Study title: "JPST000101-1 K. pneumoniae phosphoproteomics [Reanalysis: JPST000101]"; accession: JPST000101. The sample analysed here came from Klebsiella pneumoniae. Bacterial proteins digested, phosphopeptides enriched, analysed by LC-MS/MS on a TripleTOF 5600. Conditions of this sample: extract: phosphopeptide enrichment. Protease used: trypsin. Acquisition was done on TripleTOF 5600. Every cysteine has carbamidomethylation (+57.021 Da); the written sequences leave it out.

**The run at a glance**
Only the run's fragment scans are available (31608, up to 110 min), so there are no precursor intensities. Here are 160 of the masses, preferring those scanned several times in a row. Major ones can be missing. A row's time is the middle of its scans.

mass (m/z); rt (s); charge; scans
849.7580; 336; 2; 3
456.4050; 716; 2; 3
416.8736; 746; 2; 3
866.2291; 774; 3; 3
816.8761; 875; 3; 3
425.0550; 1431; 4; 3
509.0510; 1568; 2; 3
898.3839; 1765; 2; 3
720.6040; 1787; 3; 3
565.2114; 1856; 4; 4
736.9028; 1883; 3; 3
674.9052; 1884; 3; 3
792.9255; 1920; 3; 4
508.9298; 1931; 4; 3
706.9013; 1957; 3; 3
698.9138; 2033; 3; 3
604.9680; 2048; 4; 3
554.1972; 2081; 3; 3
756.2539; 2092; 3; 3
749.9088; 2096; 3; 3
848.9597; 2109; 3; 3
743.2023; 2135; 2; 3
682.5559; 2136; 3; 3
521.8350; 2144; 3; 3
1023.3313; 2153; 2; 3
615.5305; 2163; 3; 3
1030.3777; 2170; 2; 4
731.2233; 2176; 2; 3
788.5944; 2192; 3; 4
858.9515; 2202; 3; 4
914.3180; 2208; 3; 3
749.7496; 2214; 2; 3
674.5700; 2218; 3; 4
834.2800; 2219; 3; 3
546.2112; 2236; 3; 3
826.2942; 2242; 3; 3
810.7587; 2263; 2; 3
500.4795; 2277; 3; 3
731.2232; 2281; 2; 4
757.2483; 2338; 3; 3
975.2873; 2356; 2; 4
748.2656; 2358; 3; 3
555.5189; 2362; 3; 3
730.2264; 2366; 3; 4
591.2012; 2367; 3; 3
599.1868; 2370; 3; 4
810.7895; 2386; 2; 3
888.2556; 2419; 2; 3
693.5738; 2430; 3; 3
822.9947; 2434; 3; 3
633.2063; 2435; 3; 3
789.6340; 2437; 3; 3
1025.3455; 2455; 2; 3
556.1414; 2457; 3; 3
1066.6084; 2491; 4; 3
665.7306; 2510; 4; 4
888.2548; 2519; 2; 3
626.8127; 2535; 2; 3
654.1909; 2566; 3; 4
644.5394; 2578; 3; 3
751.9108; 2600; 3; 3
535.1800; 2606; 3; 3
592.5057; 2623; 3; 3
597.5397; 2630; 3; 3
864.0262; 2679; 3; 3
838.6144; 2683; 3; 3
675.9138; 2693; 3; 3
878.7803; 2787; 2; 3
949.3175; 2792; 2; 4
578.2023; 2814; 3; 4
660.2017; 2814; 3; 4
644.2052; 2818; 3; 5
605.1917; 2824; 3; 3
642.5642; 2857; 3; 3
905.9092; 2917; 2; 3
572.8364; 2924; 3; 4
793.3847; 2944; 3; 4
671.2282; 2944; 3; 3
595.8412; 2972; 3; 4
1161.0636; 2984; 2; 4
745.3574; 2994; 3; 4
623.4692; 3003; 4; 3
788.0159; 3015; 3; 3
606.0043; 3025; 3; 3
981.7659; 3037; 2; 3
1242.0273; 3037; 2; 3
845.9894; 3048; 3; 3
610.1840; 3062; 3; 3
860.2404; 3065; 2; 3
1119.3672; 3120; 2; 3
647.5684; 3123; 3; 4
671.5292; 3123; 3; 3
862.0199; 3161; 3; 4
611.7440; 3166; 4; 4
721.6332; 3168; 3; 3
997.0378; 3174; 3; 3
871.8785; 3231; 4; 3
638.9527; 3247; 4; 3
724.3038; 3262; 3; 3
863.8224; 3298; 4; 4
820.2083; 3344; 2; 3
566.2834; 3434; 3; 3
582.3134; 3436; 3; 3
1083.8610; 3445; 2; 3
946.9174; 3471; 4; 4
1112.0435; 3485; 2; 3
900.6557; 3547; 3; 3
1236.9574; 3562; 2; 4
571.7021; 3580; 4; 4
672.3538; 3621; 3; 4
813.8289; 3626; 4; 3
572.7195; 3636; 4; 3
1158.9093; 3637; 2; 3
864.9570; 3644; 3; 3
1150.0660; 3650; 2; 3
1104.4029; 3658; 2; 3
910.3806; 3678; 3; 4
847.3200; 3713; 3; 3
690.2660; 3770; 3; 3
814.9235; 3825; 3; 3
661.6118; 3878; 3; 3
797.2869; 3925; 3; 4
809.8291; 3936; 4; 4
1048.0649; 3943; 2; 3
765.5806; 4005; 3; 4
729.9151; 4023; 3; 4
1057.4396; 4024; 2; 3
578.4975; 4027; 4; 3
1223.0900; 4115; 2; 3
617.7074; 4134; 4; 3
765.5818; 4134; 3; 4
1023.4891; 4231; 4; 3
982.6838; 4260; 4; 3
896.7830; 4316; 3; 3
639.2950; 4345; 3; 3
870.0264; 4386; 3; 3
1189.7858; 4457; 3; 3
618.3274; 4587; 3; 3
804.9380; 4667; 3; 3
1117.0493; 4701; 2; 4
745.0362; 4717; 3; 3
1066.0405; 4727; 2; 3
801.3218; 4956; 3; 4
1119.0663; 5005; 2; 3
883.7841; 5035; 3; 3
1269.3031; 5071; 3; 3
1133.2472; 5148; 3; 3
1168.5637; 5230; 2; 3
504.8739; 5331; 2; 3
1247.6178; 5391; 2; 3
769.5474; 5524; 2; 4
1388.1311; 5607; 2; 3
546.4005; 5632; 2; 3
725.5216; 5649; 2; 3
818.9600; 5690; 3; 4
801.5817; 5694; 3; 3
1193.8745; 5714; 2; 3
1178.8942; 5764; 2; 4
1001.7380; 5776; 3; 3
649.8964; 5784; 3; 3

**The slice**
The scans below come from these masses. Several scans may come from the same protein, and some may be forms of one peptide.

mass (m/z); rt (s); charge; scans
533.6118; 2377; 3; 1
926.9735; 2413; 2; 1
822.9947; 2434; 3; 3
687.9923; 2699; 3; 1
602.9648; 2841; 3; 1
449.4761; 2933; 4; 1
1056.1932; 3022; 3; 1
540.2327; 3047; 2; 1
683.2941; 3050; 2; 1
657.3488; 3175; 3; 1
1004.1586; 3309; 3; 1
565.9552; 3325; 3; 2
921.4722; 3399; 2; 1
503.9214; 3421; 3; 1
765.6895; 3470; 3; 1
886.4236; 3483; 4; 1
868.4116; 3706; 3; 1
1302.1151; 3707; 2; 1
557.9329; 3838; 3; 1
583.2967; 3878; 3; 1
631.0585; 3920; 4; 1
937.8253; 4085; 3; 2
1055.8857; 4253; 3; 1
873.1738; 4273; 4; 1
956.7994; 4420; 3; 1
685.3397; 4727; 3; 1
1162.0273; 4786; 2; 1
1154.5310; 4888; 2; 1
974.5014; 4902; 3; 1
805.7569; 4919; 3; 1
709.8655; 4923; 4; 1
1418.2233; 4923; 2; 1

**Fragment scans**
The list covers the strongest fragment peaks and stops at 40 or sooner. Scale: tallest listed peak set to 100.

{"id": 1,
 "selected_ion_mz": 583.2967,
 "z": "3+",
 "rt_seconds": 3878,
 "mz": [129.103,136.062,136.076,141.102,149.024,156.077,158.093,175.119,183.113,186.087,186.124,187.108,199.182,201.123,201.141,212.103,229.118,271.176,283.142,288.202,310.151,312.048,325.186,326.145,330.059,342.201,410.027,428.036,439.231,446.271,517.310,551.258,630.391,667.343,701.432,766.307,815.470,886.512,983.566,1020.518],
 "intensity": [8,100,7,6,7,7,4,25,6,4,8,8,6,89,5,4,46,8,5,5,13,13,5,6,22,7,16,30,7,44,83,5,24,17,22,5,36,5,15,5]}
Fragment ions:
ion	m/z
y1-NH3+	158.093
y1+	175.119
internal AN	186.087
y3-H2O++	186.124
a2+	201.123
internal NP	212.103
b2+	229.118
y2-NH3+	271.176
internal NPA	283.142
y2+	288.202
b3+	342.201
y4+	446.271
y5+	517.310
y6+	630.391
b7-H3PO4+	667.343
y7+	701.432
y8+	815.470
y9+	886.512
y10+	983.566
b11-H3PO4+	1020.518
Best candidate: DLLGAT(ph)NPANALAGTLR (0.99)
Protein: Nucleoside diphosphate kinase (ndk, A6TCD7)

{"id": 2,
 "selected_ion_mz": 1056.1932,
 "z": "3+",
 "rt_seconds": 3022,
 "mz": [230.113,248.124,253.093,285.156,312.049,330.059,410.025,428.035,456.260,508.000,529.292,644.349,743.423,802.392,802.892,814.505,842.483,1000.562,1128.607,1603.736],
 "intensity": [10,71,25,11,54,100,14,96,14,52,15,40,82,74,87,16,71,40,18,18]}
Fragment ions:
ion	m/z
y2-H2O+	230.113
y2+	248.124
internal NGL	285.156
b9-H2O++	456.260
b11++	529.292
b6+	644.349
b7+	743.423
b8+	842.483
b10+	1000.562
b12+	1128.607
y16-H2O+	1603.736
Best candidate: RAGYPVVVSAGAGSTATSLSAQNSSSDNGLLTQ (0.60)
Protein: Murein L,D-transpeptidase (B5L96_21715, A0A422ZGV1), if the peptide is right

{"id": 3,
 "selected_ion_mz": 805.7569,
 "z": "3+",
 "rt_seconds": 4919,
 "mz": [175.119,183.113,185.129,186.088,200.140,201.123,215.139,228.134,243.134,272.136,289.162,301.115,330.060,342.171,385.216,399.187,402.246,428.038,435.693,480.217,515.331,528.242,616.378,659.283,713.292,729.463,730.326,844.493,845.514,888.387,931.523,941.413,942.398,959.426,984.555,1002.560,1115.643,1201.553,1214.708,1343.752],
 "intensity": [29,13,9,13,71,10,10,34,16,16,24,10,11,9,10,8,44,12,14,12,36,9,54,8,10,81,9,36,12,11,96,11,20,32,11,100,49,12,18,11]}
Fragment ions:
ion	m/z
y1+	175.119
internal AI	185.129
internal NA	186.088
a2+	200.140
internal LT	215.139
b2+	228.134
internal IE	243.134
y2-NH3+	272.136
y2+	289.162
internal NAD	301.115
y3-NH3+	385.216
y3+	402.246
y4+	515.331
b5+	528.242
y5+	616.378
b6+	659.283
b7-NH3+	713.292
y6+	729.463
b7+	730.326
y7+	844.493
b9+	888.387
y8+	931.523
b10-H2O+	941.413
b10-NH3+	942.398
b10+	959.426
y9-H2O+	984.555
y9+	1002.560
y10+	1115.643
b12+	1201.553
y11+	1214.708
y12+	1343.752
Best candidate: NINADMATGAIEVLASDLTIINR (0.99)
Protein: Aspartate--tRNA ligase (aspS, A6TB35)

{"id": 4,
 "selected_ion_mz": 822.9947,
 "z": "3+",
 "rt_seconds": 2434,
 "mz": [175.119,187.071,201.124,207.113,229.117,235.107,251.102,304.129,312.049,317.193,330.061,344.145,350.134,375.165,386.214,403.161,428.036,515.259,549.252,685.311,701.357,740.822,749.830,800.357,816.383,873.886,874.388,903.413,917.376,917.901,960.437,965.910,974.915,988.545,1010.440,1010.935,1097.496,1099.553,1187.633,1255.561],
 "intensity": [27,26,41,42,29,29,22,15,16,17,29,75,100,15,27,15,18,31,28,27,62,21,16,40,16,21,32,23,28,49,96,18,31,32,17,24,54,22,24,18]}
Fragment ions:
ion	m/z
y1+	175.119
b2+	187.071
internal VE-CO	201.124
internal YA-CO	207.113
internal VE	229.117
internal YA	235.107
y3+	317.193
b3+	350.134
y4-H3PO4+	386.214
b4-H2O+	403.161
y5-H3PO4+	515.259
y11-H3PO4++	549.252
y14-H3PO4++	685.311
y7-H3PO4+	701.357
y15-H3PO4++	749.830
y16-H3PO4++	800.357
y8-H3PO4+	816.383
y17-H3PO4++	873.886
y17-H3PO4++ M+1	874.388
y9-H3PO4+	903.413
y10-H3PO4+	960.437
y19-H3PO4++	974.915
y20-H3PO4++	1010.440
y20-H3PO4++ M+1	1010.935
y11-H3PO4+	1097.496
y13-H3PO4+	1255.561
Best candidate: ADYADSFTENGTHGSDSVES(ph)AAR (0.98)
Protein: Nucleoside diphosphate kinase (ndk, A6TCD7)

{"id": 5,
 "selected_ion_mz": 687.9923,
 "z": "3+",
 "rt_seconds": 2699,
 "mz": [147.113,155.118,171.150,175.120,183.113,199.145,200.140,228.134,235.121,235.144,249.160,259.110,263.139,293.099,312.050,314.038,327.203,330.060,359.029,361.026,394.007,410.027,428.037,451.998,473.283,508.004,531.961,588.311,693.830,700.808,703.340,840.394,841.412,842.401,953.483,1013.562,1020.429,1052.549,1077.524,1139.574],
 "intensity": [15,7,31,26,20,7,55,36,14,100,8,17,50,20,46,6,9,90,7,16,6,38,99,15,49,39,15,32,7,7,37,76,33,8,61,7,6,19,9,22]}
Fragment ions:
ion	m/z
y1+	175.120
internal LN-CO	200.140
internal LN	228.134
a2+	235.144
b2+	263.139
y4+	473.283
y5+	588.311
y12++	693.830
y6+	703.340
y7+	840.394
y8+	953.483
y9+	1052.549
y10+	1139.574
Best candidate: VYLNADSCSVIHDDALNR (0.99)
Protein: Putative glucose-6-phosphate 1-epimerase (G5628_08090, A0A6G4M7A5)

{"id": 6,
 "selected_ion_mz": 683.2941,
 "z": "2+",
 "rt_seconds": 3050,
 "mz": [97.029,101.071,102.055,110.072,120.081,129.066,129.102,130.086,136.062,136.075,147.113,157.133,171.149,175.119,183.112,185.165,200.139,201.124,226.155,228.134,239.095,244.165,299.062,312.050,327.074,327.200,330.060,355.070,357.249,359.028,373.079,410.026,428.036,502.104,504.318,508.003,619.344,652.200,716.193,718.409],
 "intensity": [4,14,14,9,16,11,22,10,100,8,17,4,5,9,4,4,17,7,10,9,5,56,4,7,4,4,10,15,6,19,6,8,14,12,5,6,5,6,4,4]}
Fragment ions:
ion	m/z
a2+	101.071
imm. E	102.055
imm. F	120.081
b2+	129.066
y1-H2O+	129.102
y1-NH3+	130.086
imm. Y	136.075
y1+	147.113
y2-H2O+	226.155
y2+	244.165
y3+	357.249
y4+	504.318
y5+	619.344
y6+	718.409
Best candidate: GAEY(ph)M(ox)VDFLPK (0.99)
Protein: Nitrogen assimilation by glutamine synthetase (ATase) regulatory protein (P-II) (glnB, A6TCG7)

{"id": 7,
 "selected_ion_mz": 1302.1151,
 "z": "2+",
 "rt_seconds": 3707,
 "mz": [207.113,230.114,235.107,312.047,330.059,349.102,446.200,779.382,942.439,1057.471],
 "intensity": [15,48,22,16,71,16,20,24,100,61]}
Fragment ions:
ion	m/z
a2+	207.113
internal TQ	230.114
b2+	235.107
b4-H2O+	446.200
y6+	779.382
y7+	942.439
y8+	1057.471
Best candidate: AYTQIYSGYGESLIDYNFNQTR (0.60)
Protein: Phospholipase A1 (pldA, P37446), if the peptide is right

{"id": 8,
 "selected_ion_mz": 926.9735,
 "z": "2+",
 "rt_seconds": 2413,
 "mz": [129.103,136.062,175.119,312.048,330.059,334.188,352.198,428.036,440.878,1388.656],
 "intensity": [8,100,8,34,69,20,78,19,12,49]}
Fragment ions:
ion	m/z
y1+	175.119
b3-H2O+	334.188
b3+	352.198
y12+	1388.656
Best candidate: ITHIPTGLVTQCQNDR (0.60)
Protein: Peptide chain release factor 2 (prfB, A0A7X1HU52), if the peptide is right

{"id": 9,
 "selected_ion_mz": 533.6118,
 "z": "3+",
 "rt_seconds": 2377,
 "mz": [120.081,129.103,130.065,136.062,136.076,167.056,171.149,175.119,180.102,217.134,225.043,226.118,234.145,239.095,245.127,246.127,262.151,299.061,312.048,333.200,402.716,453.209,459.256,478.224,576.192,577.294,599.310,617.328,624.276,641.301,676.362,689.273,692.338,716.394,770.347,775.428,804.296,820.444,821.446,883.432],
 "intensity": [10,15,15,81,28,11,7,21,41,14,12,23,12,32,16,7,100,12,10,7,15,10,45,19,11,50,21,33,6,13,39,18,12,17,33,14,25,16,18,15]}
Fragment ions:
ion	m/z
y1-H2O+	129.103
y2+	234.145
y4+	459.256
y6-H2O+	599.310
y6+	617.328
b5-NH3+	624.276
b5+	641.301
y7+	716.394
b6+	770.347
b7+	883.432
Best candidate: KPDNWEIVGTPQSK (0.90)
Protein: Amino acid transporter (LS45_04370, A0AAW3G708)
Looks chimeric with: KRPFYQVVVTDSR (3+), giving y1+ 175.119, y2+ 262.151, y4+ 478.224, y5+ 577.294, y6+ 676.362, y7+ 775.428, b6+ 820.444

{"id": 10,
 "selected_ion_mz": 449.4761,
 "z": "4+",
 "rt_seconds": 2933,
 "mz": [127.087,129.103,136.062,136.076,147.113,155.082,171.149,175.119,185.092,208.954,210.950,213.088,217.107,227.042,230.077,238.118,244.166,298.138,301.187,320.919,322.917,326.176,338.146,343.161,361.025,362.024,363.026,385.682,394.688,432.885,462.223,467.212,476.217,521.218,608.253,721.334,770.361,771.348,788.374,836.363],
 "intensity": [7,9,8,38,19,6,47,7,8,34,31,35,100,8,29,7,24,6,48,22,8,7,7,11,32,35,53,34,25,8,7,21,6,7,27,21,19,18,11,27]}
Fragment ions:
ion	m/z
y1-H2O+	129.103
imm. Y	136.076
y1+	147.113
y2+	244.166
y3+	301.187
b3+	338.146
b7-H2O++	385.682
b7++	394.688
b8-H2O++	467.212
b8++	476.217
b7-H2O+	770.361
b7+	788.374
Best candidate: EAHALEHYLPDAFGPK (0.90)
Protein: Cytidine deaminase (cdd, A6TBN1)

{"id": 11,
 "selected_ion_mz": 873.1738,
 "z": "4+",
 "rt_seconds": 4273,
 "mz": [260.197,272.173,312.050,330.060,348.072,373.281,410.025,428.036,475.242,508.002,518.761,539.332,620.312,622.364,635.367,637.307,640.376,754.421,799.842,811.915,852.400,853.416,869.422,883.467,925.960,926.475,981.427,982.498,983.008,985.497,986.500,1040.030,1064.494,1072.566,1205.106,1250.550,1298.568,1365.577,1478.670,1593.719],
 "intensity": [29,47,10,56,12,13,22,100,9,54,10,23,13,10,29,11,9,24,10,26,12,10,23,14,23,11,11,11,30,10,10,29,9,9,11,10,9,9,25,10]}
Fragment ions:
ion	m/z
y2+	260.197
y3+	373.281
b5-H3PO4+	539.332
y5+	635.367
b5+	637.307
b6-H3PO4+	640.376
b7-H3PO4+	754.421
y13++	811.915
b7+	852.400
y14++	869.422
b8-H3PO4+	883.467
y15++	925.960
b8+	981.427
y16++	982.498
y17++	1040.030
b9-H2O+	1064.494
b11+	1298.568
Best candidate: SRS(ph)LLTNETSELDLLDQRPFDQTDFDILK (0.65) or S(ph)RSLLTNETSELDLLDQRPFDQTDFDILK (0.20)
Protein: Uncharacterized protein (B5L96_12505, A0A422Z7E3)

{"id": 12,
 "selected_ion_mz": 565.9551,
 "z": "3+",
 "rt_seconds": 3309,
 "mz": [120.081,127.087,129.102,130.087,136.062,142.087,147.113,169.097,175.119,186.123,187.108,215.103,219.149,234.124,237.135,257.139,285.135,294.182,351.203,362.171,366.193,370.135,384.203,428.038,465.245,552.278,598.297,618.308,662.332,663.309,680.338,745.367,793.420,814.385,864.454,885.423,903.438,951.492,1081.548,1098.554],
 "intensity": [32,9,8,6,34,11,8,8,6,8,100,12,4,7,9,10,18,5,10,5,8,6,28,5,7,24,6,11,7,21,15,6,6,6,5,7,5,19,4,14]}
Fragment ions:
ion	m/z
imm. F	120.081
y1-H2O+	129.102
y1-NH3+	130.087
y1+	147.113
a2+	187.108
b2+	215.103
internal VH	237.135
internal HF-CO	257.139
internal HF	285.135
y2+	294.182
y3+	351.203
b3+	362.171
internal FVH	384.203
y4+	465.245
y5+	552.278
b5+	598.297
y11++	618.308
y6-H2O+	662.332
y6-NH3+	663.309
y6+	680.338
b6+	745.367
y7+	793.420
b7-H2O+	814.385
y8+	864.454
b8-H2O+	885.423
b8+	903.438
y9+	951.492
y10+	1098.554
Best candidate: DVFVHFSAIQSNGFK (0.99)
Protein: Cold shock-like protein CspE (cspE, A0A1V7DE82)

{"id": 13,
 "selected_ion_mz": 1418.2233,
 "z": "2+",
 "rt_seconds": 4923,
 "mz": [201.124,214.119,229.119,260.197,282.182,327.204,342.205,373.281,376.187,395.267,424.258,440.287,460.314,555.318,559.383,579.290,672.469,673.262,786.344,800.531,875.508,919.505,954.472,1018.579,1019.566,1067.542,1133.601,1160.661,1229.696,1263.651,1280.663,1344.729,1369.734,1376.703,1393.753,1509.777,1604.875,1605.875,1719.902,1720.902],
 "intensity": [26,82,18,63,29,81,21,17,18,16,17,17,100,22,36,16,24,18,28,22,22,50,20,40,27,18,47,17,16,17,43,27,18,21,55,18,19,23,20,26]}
Fragment ions:
ion	m/z
internal SI	201.124
b2+	214.119
internal LD	229.119
y2+	260.197
b3+	327.204
internal LLD	342.205
y3+	373.281
internal DFI	376.187
b4+	440.287
y4+	460.314
b5+	555.318
y5+	559.383
y6+	672.469
y8+	800.531
b8+	919.505
b9+	1018.579
b10+	1133.601
y11+	1160.661
y12-H3PO4+	1229.696
b11-NH3+	1263.651
b11+	1280.663
y13-H3PO4+	1344.729
b12-NH3+	1376.703
b12+	1393.753
y15-H3PO4+	1604.875
y15-H3PO4+ M+1	1605.875
y16-H3PO4+	1719.902
y16-H3PO4+ M+1	1720.902
Best candidate: NVLLDLNHVDFIDS(ph)SCLGALVSILK (0.90) or NVLLDLNHVDFIDSS(ph)CLGALVSILK (0.10)
Protein: Anti-sigma factor antagonist (NCTC9617_01565, A0A378F4P9)

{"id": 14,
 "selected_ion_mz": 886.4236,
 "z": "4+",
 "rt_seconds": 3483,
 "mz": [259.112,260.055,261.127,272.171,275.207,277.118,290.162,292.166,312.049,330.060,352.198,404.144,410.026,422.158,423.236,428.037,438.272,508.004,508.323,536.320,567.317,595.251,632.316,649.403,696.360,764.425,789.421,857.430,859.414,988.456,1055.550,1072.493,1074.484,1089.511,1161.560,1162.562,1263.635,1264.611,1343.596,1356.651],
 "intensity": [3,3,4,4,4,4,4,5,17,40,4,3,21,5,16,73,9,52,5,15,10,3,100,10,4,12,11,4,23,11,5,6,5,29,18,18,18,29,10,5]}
Fragment ions:
ion	m/z
y2+	275.207
internal THI	352.198
internal EYE-H2O	404.144
internal EYE	422.158
b4+	423.236
y3+	438.272
a5+	508.323
b5+	536.320
y4+	567.317
b6+	649.403
y5+	696.360
b7+	764.425
y6+	859.414
y7+	988.456
b9+	1055.550
y8-NH3+	1072.493
y8+	1089.511
b12+	1356.651
Best candidate: IATHILDYQDEGKVEFFEGNFTEYEEYKK (0.90)
Protein: Energy-dependent translational throttle protein EttA (ettA, W9BIU4)

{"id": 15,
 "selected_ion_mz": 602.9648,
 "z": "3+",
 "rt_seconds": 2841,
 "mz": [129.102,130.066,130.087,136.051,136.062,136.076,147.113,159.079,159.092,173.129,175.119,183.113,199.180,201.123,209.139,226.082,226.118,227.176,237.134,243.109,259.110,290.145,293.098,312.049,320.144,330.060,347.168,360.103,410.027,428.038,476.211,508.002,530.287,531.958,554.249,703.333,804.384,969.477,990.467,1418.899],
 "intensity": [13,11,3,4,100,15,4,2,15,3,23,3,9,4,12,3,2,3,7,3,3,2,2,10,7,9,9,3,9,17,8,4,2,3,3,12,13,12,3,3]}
Fragment ions:
ion	m/z
imm. Y	136.076
imm. W	159.092
y1+	175.119
a2+	199.180
b2+	227.176
y2+	290.145
y3+	347.168
y4+	476.211
y6+	703.333
y7+	804.384
y8+	990.467
Best candidate: LIGQNQYWTVQEGDR (0.99)
Protein: Murein L,D-transpeptidase (B5L96_21715, A0A422ZGV1)

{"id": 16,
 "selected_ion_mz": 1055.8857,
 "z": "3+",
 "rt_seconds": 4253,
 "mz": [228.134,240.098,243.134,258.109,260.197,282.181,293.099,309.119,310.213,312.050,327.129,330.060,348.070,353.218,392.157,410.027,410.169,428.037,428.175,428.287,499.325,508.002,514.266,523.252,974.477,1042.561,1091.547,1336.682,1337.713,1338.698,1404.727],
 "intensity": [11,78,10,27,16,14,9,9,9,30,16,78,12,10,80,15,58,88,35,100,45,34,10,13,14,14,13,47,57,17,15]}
Fragment ions:
ion	m/z
internal GGI	228.134
b2-H2O+	240.098
b2+	258.109
y2+	260.197
internal IAP	282.181
internal IPV	310.213
b3-H2O+	327.129
internal IAPA	353.218
b4-H2O+	428.175
y4+	428.287
y5+	499.325
Best candidate: EQSTIPVITGGIGVCHIFVDETAEIAPALK (0.30) or EQSTIPVITGGIGVCHIFVDETAELAPALK (0.30)
Protein: Gamma-glutamyl phosphate reductase (proA, A0AAW8A455), if the peptide is right

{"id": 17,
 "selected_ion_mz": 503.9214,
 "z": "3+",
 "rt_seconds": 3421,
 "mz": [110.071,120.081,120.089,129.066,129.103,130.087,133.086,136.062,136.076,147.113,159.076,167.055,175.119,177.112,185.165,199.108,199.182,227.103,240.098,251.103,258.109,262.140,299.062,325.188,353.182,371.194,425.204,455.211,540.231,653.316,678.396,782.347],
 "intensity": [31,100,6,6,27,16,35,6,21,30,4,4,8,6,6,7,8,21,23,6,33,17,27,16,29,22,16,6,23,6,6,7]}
Fragment ions:
ion	m/z
imm. F	120.081
y1-H2O+	129.103
y1-NH3+	130.087
imm. Y	136.076
y1+	147.113
internal PE-CO	199.108
internal PE	227.103
b2-H2O+	240.098
b2+	258.109
y2+	262.140
b3-H2O+	353.182
b3+	371.194
y3+	425.204
internal PEID	455.211
y4+	540.231
y5+	653.316
Best candidate: EQIIFPEIDYDK (0.99)
Protein: Large ribosomal subunit protein uL5 (rplE, A6TEW0)

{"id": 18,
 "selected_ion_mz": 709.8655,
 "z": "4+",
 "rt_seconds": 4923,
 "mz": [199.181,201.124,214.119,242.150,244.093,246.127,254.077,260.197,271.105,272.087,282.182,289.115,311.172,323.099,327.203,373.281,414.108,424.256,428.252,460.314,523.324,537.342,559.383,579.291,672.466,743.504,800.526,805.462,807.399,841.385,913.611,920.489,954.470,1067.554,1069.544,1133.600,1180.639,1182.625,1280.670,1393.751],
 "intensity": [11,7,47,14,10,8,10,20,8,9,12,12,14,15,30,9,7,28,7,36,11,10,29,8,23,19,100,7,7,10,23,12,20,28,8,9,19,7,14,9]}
Fragment ions:
ion	m/z
internal SI	201.124
b2+	214.119
internal LGA	242.150
y2+	260.197
b3+	327.203
y3+	373.281
y4+	460.314
y5+	559.383
y6+	672.466
y7+	743.504
y8+	800.526
y9+	913.611
b10+	1133.600
b11+	1280.670
b12+	1393.751
Best candidate: NVLLDLNHVDFIDS(ph)SCLGALVSILK selected as M+1 (0.55) or NVLLDLNHVDFIDSS(ph)CLGALVSILK selected as M+1 (0.45)
Protein: Anti-sigma factor antagonist (NCTC9617_01565, A0A378F4P9)

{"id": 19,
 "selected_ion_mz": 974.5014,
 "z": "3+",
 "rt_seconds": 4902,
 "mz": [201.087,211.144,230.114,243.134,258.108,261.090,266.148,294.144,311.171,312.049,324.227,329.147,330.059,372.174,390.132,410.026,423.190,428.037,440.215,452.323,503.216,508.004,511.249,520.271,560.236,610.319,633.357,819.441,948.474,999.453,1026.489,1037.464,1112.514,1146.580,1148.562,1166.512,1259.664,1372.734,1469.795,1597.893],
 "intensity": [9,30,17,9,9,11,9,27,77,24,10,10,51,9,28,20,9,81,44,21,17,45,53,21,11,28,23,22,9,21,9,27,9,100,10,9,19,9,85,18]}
Fragment ions:
ion	m/z
internal EA	201.087
internal PI	211.144
internal QE-CO	230.114
internal EI	243.134
internal QE	258.108
internal ME	261.090
b3-H3PO4+	311.171
internal PIL	324.227
internal QEA	329.147
internal EEI	372.174
internal MEE	390.132
b4-H3PO4+	440.215
internal IIKP	452.323
internal MEEI	503.216
b5-H3PO4+	511.249
y5+	520.271
b6-H3PO4+	610.319
y6+	633.357
y7+	819.441
y8+	948.474
b9-H3PO4+	999.453
b10-H3PO4+	1112.514
y10+	1146.580
y11+	1259.664
y12+	1372.734
y13+	1469.795
y14+	1597.893
Best candidate: S(ph)LQEAVMEEIIKPILPTEWLNASTK selected as M+1 (0.90)
Protein: S-adenosylmethionine synthase (metK, A6TDV1)

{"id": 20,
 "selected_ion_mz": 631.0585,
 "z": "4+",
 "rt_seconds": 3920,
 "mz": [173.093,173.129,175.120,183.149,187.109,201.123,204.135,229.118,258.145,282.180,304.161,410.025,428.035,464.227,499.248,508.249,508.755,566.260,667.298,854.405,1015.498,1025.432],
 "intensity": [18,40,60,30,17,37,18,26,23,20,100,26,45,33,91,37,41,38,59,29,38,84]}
Fragment ions:
ion	m/z
internal SL-CO	173.129
y1+	175.120
internal SL	201.123
internal SLG	258.145
internal API	282.180
y2+	304.161
b8-NH3++	464.227
b9-H2O++	499.248
b9++	508.249
b9++ M+1	508.755
y4+	566.260
y5+	667.298
b9+	1015.498
y8+	1025.432
Best candidate: SHRDTLFSAPIASLGDWTFDER (0.90)
Protein: Carboxy-S-adenosyl-L-methionine synthase (cmoA, A6TB39)

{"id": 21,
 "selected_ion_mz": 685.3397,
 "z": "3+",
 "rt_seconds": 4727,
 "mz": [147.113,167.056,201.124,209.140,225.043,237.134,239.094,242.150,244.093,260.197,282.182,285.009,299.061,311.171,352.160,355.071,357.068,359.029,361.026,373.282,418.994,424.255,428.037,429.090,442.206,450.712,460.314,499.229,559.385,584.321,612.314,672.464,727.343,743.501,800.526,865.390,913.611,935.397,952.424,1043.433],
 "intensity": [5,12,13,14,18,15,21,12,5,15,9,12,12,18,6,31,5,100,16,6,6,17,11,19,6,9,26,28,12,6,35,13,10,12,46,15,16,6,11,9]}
Compared with scan 13, the neutral mass is about 781.43 Da lighter. Shared peaks include that scan's y2+, y3+, y4+, y5+, y6+ and y8+. Shifted by that mass: scan 13's b10+ to 352.160 (b3+ here), b11+ to 499.229 (b4+ here), b12+ to 612.314 (b5+ here).
Fragment ions:
ion	m/z
y1+	147.113
internal SI	201.124
a2+	209.140
b2+	237.134
internal LGA	242.150
y2+	260.197
b3+	352.160
y3+	373.282
b8-H3PO4++	442.206
y4+	460.314
b4+	499.229
y5+	559.385
a5+	584.321
b5+	612.314
y6+	672.464
b6+	727.343
y7+	743.501
y8+	800.526
y9+	913.611
b9-H3PO4+	1043.433
Best candidate: HVDFIDS(ph)SCLGALVSILK (0.55) or HVDFIDSS(ph)CLGALVSILK (0.45)
Protein: Anti-sigma factor antagonist (NCTC9617_01565, A0A378F4P9)

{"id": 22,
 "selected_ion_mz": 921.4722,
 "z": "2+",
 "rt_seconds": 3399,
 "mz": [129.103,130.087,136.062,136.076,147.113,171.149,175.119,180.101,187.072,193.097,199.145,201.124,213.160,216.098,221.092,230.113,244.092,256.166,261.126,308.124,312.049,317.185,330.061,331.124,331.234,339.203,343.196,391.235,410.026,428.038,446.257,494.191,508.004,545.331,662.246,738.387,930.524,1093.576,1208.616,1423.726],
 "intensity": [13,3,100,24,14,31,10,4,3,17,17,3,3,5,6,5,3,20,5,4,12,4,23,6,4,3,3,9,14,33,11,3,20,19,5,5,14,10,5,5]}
Fragment ions:
ion	m/z
y1-H2O+	129.103
y1-NH3+	130.087
imm. Y	136.076
y1+	147.113
a2+	171.149
b2+	199.145
b3+	256.166
internal GYS	308.124
internal SQD	331.124
y3+	331.234
y4+	446.257
internal YSQD	494.191
y5+	545.331
y9+	930.524
y10+	1093.576
y11+	1208.616
y13+	1423.726
Best candidate: VVGYSQDYSNAIVDAIK (0.99)
Protein: Amino acid transporter (LS45_04370, A0AAW3G708)

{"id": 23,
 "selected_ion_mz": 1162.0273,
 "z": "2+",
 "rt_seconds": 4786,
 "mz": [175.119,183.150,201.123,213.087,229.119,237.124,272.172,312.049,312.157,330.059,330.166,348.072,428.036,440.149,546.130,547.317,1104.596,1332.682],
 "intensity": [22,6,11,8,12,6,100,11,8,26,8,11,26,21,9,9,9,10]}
Fragment ions:
ion	m/z
y1+	175.119
b3+	440.149
y5+	547.317
y10+	1104.596
y12+	1332.682
Best candidate: M(ox)YEFSDMAEVESVLEGLTTR (0.90)
Protein: Oxidoreductase family, NAD-binding (yceH, A0A2X1QDF4)

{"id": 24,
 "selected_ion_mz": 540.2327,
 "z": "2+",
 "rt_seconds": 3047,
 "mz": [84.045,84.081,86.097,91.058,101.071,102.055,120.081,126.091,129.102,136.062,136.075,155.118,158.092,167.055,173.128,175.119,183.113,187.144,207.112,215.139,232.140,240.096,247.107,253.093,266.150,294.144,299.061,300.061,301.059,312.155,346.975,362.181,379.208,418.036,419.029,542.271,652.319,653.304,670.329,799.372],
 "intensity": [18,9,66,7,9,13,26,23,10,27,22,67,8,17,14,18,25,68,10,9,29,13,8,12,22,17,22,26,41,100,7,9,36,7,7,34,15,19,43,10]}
Fragment ions:
ion	m/z
imm. E-H2O	84.045
imm. L/I	86.097
imm. Q	101.071
imm. E	102.055
imm. F	120.081
imm. Y	136.075
y1-NH3+	158.092
y1+	175.119
b2-H3PO4+	183.113
y2+	232.140
a2+	253.093
b3-H3PO4+	312.155
y3-NH3+	362.181
y3+	379.208
y4+	542.271
y5-NH3+	653.304
y5+	670.329
y6+	799.372
Best candidate: S(ph)LEQYFGR (0.99)
Protein: Small ribosomal subunit protein uS9 (rpsI, A6TEN8)

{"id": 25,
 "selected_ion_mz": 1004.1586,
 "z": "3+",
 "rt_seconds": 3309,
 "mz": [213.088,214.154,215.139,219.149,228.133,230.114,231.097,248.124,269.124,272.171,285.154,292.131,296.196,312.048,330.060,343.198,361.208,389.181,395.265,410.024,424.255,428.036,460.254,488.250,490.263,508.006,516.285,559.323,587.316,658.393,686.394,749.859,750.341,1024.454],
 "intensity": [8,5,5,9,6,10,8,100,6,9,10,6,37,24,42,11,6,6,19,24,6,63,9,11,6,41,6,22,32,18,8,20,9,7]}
Fragment ions:
ion	m/z
y2-H2O+	230.114
y2-NH3+	231.097
y2+	248.124
internal NGL	285.154
b3+	292.131
internal PVV	296.196
y3-H2O+	343.198
y3+	361.208
b4+	389.181
internal PVVV	395.265
a5+	460.254
b5+	488.250
a6+	559.323
b6+	587.316
a7+	658.393
b7+	686.394
Best candidate: AGYPVVVSAGAGSTATSLSAQNSSSDNGLLTQ (0.60)
Protein: Murein L,D-transpeptidase (B5L96_21715, A0A422ZGV1), if the peptide is right

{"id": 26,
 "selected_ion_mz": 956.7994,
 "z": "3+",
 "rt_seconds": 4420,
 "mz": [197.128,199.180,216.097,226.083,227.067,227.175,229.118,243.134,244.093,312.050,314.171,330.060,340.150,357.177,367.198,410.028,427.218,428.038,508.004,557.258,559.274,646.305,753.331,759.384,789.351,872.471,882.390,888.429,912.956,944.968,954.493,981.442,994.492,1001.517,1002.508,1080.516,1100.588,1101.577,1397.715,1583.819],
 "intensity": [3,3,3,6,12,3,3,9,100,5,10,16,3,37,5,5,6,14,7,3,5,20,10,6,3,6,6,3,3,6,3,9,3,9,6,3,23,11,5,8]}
Fragment ions:
ion	m/z
a2+	216.097
b2-H2O+	226.083
b2-NH3+	227.067
b2+	244.093
internal GALD	357.177
y9+	954.493
Best candidate: NEQDMAM(ox)AGALDGVFIPHLRGSGPPDR selected as M+1 (0.20) or NEQDM(ox)AMAGALDGVFIPHLRGSGPPDR selected as M+1 (0.15)
Protein: D-3-phosphoglycerate dehydrogenase (glpK_1, A0A486PGZ8), if the peptide is right

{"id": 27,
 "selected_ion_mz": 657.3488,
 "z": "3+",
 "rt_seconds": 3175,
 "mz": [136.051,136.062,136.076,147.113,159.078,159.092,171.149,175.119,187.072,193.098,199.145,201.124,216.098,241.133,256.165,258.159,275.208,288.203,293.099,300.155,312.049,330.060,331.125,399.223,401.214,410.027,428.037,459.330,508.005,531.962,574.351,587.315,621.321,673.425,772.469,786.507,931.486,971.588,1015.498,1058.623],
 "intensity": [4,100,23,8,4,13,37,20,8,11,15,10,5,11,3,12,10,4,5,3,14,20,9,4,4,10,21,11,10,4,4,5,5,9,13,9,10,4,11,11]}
Relative to scan 22, this peptide measures about 128.09 Da heavier. Recurring here: scan 22's b2+, b3+ and y1+. Moved by the same mass: that scan's y3+ to 459.330 (y4+ here), y4+ to 574.351 (y5+ here), y5+ to 673.425 (y6+ here), y9+ to 1058.623 (y10+ here).
Fragment ions:
ion	m/z
imm. Y	136.076
y1+	147.113
a2+	171.149
b2+	199.145
b3+	256.165
y2+	275.208
internal DAI	300.155
internal SQD	331.125
internal AIVD	399.223
y4+	459.330
y5+	574.351
y6+	673.425
y7+	786.507
y9+	971.588
y10+	1058.623
Best candidate: VVGYSQDYSNAIVDAIKK (0.99)
Protein: Amino acid transporter (LS45_04370, A0AAW3G708)

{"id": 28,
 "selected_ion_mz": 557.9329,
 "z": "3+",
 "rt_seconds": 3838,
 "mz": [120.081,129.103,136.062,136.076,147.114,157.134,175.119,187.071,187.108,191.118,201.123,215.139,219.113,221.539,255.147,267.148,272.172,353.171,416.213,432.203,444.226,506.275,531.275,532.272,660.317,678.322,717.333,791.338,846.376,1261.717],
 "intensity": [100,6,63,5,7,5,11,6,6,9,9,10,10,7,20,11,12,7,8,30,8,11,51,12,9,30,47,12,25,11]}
Fragment ions:
ion	m/z
imm. F	120.081
y1+	175.119
internal EG	187.071
internal AF-CO	191.118
a2+	215.139
internal AF	219.113
y2-NH3+	255.147
y2+	272.172
y3+	432.203
y4+	531.275
y5+	660.317
y6+	717.333
y7+	846.376
Best candidate: EIAFFFAEGEVCPR (0.99)
Protein: Nucleoside diphosphate kinase (ndk, A6TCD7)

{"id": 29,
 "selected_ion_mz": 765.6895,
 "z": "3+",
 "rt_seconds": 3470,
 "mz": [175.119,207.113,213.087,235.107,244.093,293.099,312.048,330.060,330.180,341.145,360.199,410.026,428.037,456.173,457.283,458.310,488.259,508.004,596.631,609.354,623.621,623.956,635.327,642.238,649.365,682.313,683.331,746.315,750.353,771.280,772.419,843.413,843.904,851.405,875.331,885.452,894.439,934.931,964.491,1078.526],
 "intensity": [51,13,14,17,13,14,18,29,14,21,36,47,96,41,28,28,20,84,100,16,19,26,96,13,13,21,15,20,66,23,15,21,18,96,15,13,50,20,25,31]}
Fragment ions:
ion	m/z
y1+	175.119
a2+	207.113
b2+	235.107
b3-H2O+	330.180
internal PDQ	341.145
y3+	360.199
internal PDQD	456.173
y4+	488.259
y5+	635.327
internal PDQDGE	642.238
y6+	750.353
y7+	851.405
y8+	964.491
y9+	1078.526
Best candidate: FSLPDQDGEEVNLTDFQGQR (0.90)
Protein: thioredoxin-dependent peroxiredoxin (bcp, A6TCA3)

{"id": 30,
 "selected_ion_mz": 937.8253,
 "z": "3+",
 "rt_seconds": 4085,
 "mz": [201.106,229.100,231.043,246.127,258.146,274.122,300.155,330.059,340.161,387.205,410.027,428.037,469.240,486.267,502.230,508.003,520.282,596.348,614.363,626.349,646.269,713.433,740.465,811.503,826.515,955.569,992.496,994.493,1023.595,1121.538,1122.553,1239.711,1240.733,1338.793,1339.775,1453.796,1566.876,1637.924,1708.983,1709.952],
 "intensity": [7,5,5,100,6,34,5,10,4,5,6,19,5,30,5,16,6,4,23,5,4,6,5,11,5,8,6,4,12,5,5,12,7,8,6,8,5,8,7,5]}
Fragment ions:
ion	m/z
a2+	246.127
y2-NH3+	258.146
b2+	274.122
internal DAL	300.155
internal PNQ	340.161
b3+	387.205
y4-NH3+	469.240
y4+	486.267
b4+	502.230
y5+	614.363
y6+	713.433
y7+	826.515
y8+	955.569
y11+	1239.711
y12+	1338.793
y13+	1453.796
y14+	1566.876
y15+	1637.924
y16+	1708.983
Best candidate: CIIDSSGDALAAALDVGNIELVKPNQK (0.99)
Protein: Phosphofructokinase (B6I68_01725, A0A9Q6EZT2)

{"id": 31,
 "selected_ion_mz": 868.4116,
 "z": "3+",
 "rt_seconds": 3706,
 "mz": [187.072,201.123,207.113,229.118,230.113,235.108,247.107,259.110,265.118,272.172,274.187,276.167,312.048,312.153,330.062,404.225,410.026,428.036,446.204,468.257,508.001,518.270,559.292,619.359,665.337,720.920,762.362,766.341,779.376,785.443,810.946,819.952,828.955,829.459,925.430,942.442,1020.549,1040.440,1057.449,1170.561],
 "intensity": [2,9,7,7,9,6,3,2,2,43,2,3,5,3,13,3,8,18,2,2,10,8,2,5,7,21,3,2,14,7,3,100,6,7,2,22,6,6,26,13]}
Fragment ions:
ion	m/z
a2+	207.113
b2+	235.108
y2+	276.167
y3+	404.225
b4-H2O+	446.204
y4+	518.270
b5-H2O+	559.292
y5+	665.337
y6+	779.376
y7+	942.442
y8-NH3+	1040.440
y9+	1170.561
Best candidate: AYTQIYSGYGESLIDYNFNQTR (0.90)
Protein: Phospholipase A1 (pldA, P37446)

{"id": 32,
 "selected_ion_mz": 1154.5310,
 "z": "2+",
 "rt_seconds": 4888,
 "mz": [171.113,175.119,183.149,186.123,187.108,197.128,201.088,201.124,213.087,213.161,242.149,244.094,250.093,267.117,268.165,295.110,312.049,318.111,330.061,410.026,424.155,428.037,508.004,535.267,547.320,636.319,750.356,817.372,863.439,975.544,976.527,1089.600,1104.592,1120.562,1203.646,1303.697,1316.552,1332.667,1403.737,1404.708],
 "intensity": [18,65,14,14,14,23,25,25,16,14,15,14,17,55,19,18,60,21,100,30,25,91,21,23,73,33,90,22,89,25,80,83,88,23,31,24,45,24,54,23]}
Fragment ions:
ion	m/z
y1+	175.119
a2+	267.117
b2+	295.110
internal DMA	318.111
b3+	424.155
y5+	547.320
y9+	975.544
y10+	1104.592
y11+	1203.646
y13+	1403.737
Best candidate: MYEFSDMAEVESVLEGLTTR selected as M+1 (0.90)
Protein: Oxidoreductase family, NAD-binding (yceH, A0A2X1QDF4)

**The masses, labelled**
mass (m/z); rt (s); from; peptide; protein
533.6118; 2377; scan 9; KPDNWEIVGTPQSK; Amino acid transporter (A0AAW3G708)
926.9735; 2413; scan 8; ITHIPTGLVTQCQNDR (uncertain); prfB, if the peptide is right
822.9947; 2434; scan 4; ADYADSFTENGTHGSDSVES(ph)AAR; ndk
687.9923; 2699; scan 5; VYLNADSCSVIHDDALNR; Putative glucose-6-phosphate 1-epimerase (A0A6G4M7A5)
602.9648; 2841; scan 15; LIGQNQYWTVQEGDR; Murein L,D-transpeptidase (A0A422ZGV1)
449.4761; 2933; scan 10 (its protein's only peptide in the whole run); EAHALEHYLPDAFGPK; cdd (rests on one peptide)
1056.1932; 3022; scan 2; RAGYPVVVSAGAGSTATSLSAQNSSSDNGLLTQ (uncertain); Murein L,D-transpeptidase (A0A422ZGV1), if the peptide is right
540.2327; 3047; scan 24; S(ph)LEQYFGR; rpsI
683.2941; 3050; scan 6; GAEY(ph)M(ox)VDFLPK; glnB
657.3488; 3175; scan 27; VVGYSQDYSNAIVDAIKK; Amino acid transporter (A0AAW3G708)
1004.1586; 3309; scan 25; AGYPVVVSAGAGSTATSLSAQNSSSDNGLLTQ (uncertain); Murein L,D-transpeptidase (A0A422ZGV1), if the peptide is right
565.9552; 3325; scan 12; DVFVHFSAIQSNGFK; cspE
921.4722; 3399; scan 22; VVGYSQDYSNAIVDAIK; Amino acid transporter (A0AAW3G708)
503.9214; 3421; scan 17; EQIIFPEIDYDK; rplE
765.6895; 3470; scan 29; FSLPDQDGEEVNLTDFQGQR; bcp
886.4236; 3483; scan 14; IATHILDYQDEGKVEFFEGNFTEYEEYKK; ettA
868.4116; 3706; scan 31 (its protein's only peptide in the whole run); AYTQIYSGYGESLIDYNFNQTR; pldA (rests on one peptide)
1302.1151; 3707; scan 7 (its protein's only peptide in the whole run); AYTQIYSGYGESLIDYNFNQTR (uncertain); pldA, if the peptide is right (rests on one peptide)
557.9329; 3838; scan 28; EIAFFFAEGEVCPR; ndk
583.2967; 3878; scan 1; DLLGAT(ph)NPANALAGTLR; ndk
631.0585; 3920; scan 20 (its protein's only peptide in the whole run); SHRDTLFSAPIASLGDWTFDER; cmoA (rests on one peptide)
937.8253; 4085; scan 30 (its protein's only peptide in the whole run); CIIDSSGDALAAALDVGNIELVKPNQK; Phosphofructokinase (A0A9Q6EZT2) (rests on one peptide)
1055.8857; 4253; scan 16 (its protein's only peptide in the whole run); EQSTIPVITGGIGVCHIFVDETAEIAPALK (only a guess); proA, if the peptide is right (rests on one peptide)
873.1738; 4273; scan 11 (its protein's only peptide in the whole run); SRS(ph)LLTNETSELDLLDQRPFDQTDFDILK (site uncertain); Uncharacterized protein (A0A422Z7E3) (rests on one peptide)
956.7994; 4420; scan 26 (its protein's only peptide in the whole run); NEQDMAM(ox)AGALDGVFIPHLRGSGPPDR selected as M+1 (only a guess); D-3-phosphoglycerate dehydrogenase (A0A486PGZ8), if the peptide is right (rests on one peptide)
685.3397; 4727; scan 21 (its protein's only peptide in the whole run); HVDFIDS(ph)SCLGALVSILK (site uncertain); Anti-sigma factor antagonist (A0A378F4P9) (rests on one peptide)
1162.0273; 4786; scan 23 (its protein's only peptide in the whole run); M(ox)YEFSDMAEVESVLEGLTTR; yceH (rests on one peptide)
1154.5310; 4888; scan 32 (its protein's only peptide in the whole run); MYEFSDMAEVESVLEGLTTR selected as M+1; yceH (rests on one peptide)
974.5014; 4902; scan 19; S(ph)LQEAVMEEIIKPILPTEWLNASTK selected as M+1; metK
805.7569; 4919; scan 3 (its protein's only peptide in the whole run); NINADMATGAIEVLASDLTIINR; aspS (rests on one peptide)
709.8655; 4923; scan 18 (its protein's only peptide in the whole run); NVLLDLNHVDFIDS(ph)SCLGALVSILK selected as M+1 (site uncertain); Anti-sigma factor antagonist (A0A378F4P9) (rests on one peptide)
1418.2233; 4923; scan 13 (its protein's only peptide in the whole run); NVLLDLNHVDFIDS(ph)SCLGALVSILK (site uncertain); Anti-sigma factor antagonist (A0A378F4P9) (rests on one peptide)

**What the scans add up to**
- Scans 1, 4 and 28: 3 peptides of Nucleoside diphosphate kinase (ndk, A6TCD7). These scans cover residues 88-141 of its 143 residues.
- Scans 9, 22 and 27: 3 peptides of Amino acid transporter (LS45_04370, A0AAW3G708). These scans cover residues 63-80 and 219-232 of its 303 residues.
- Scans 13, 18 and 21: 2 peptides of Anti-sigma factor antagonist (NCTC9617_01565, A0A378F4P9). These scans cover residues 43-67 of its 113 residues.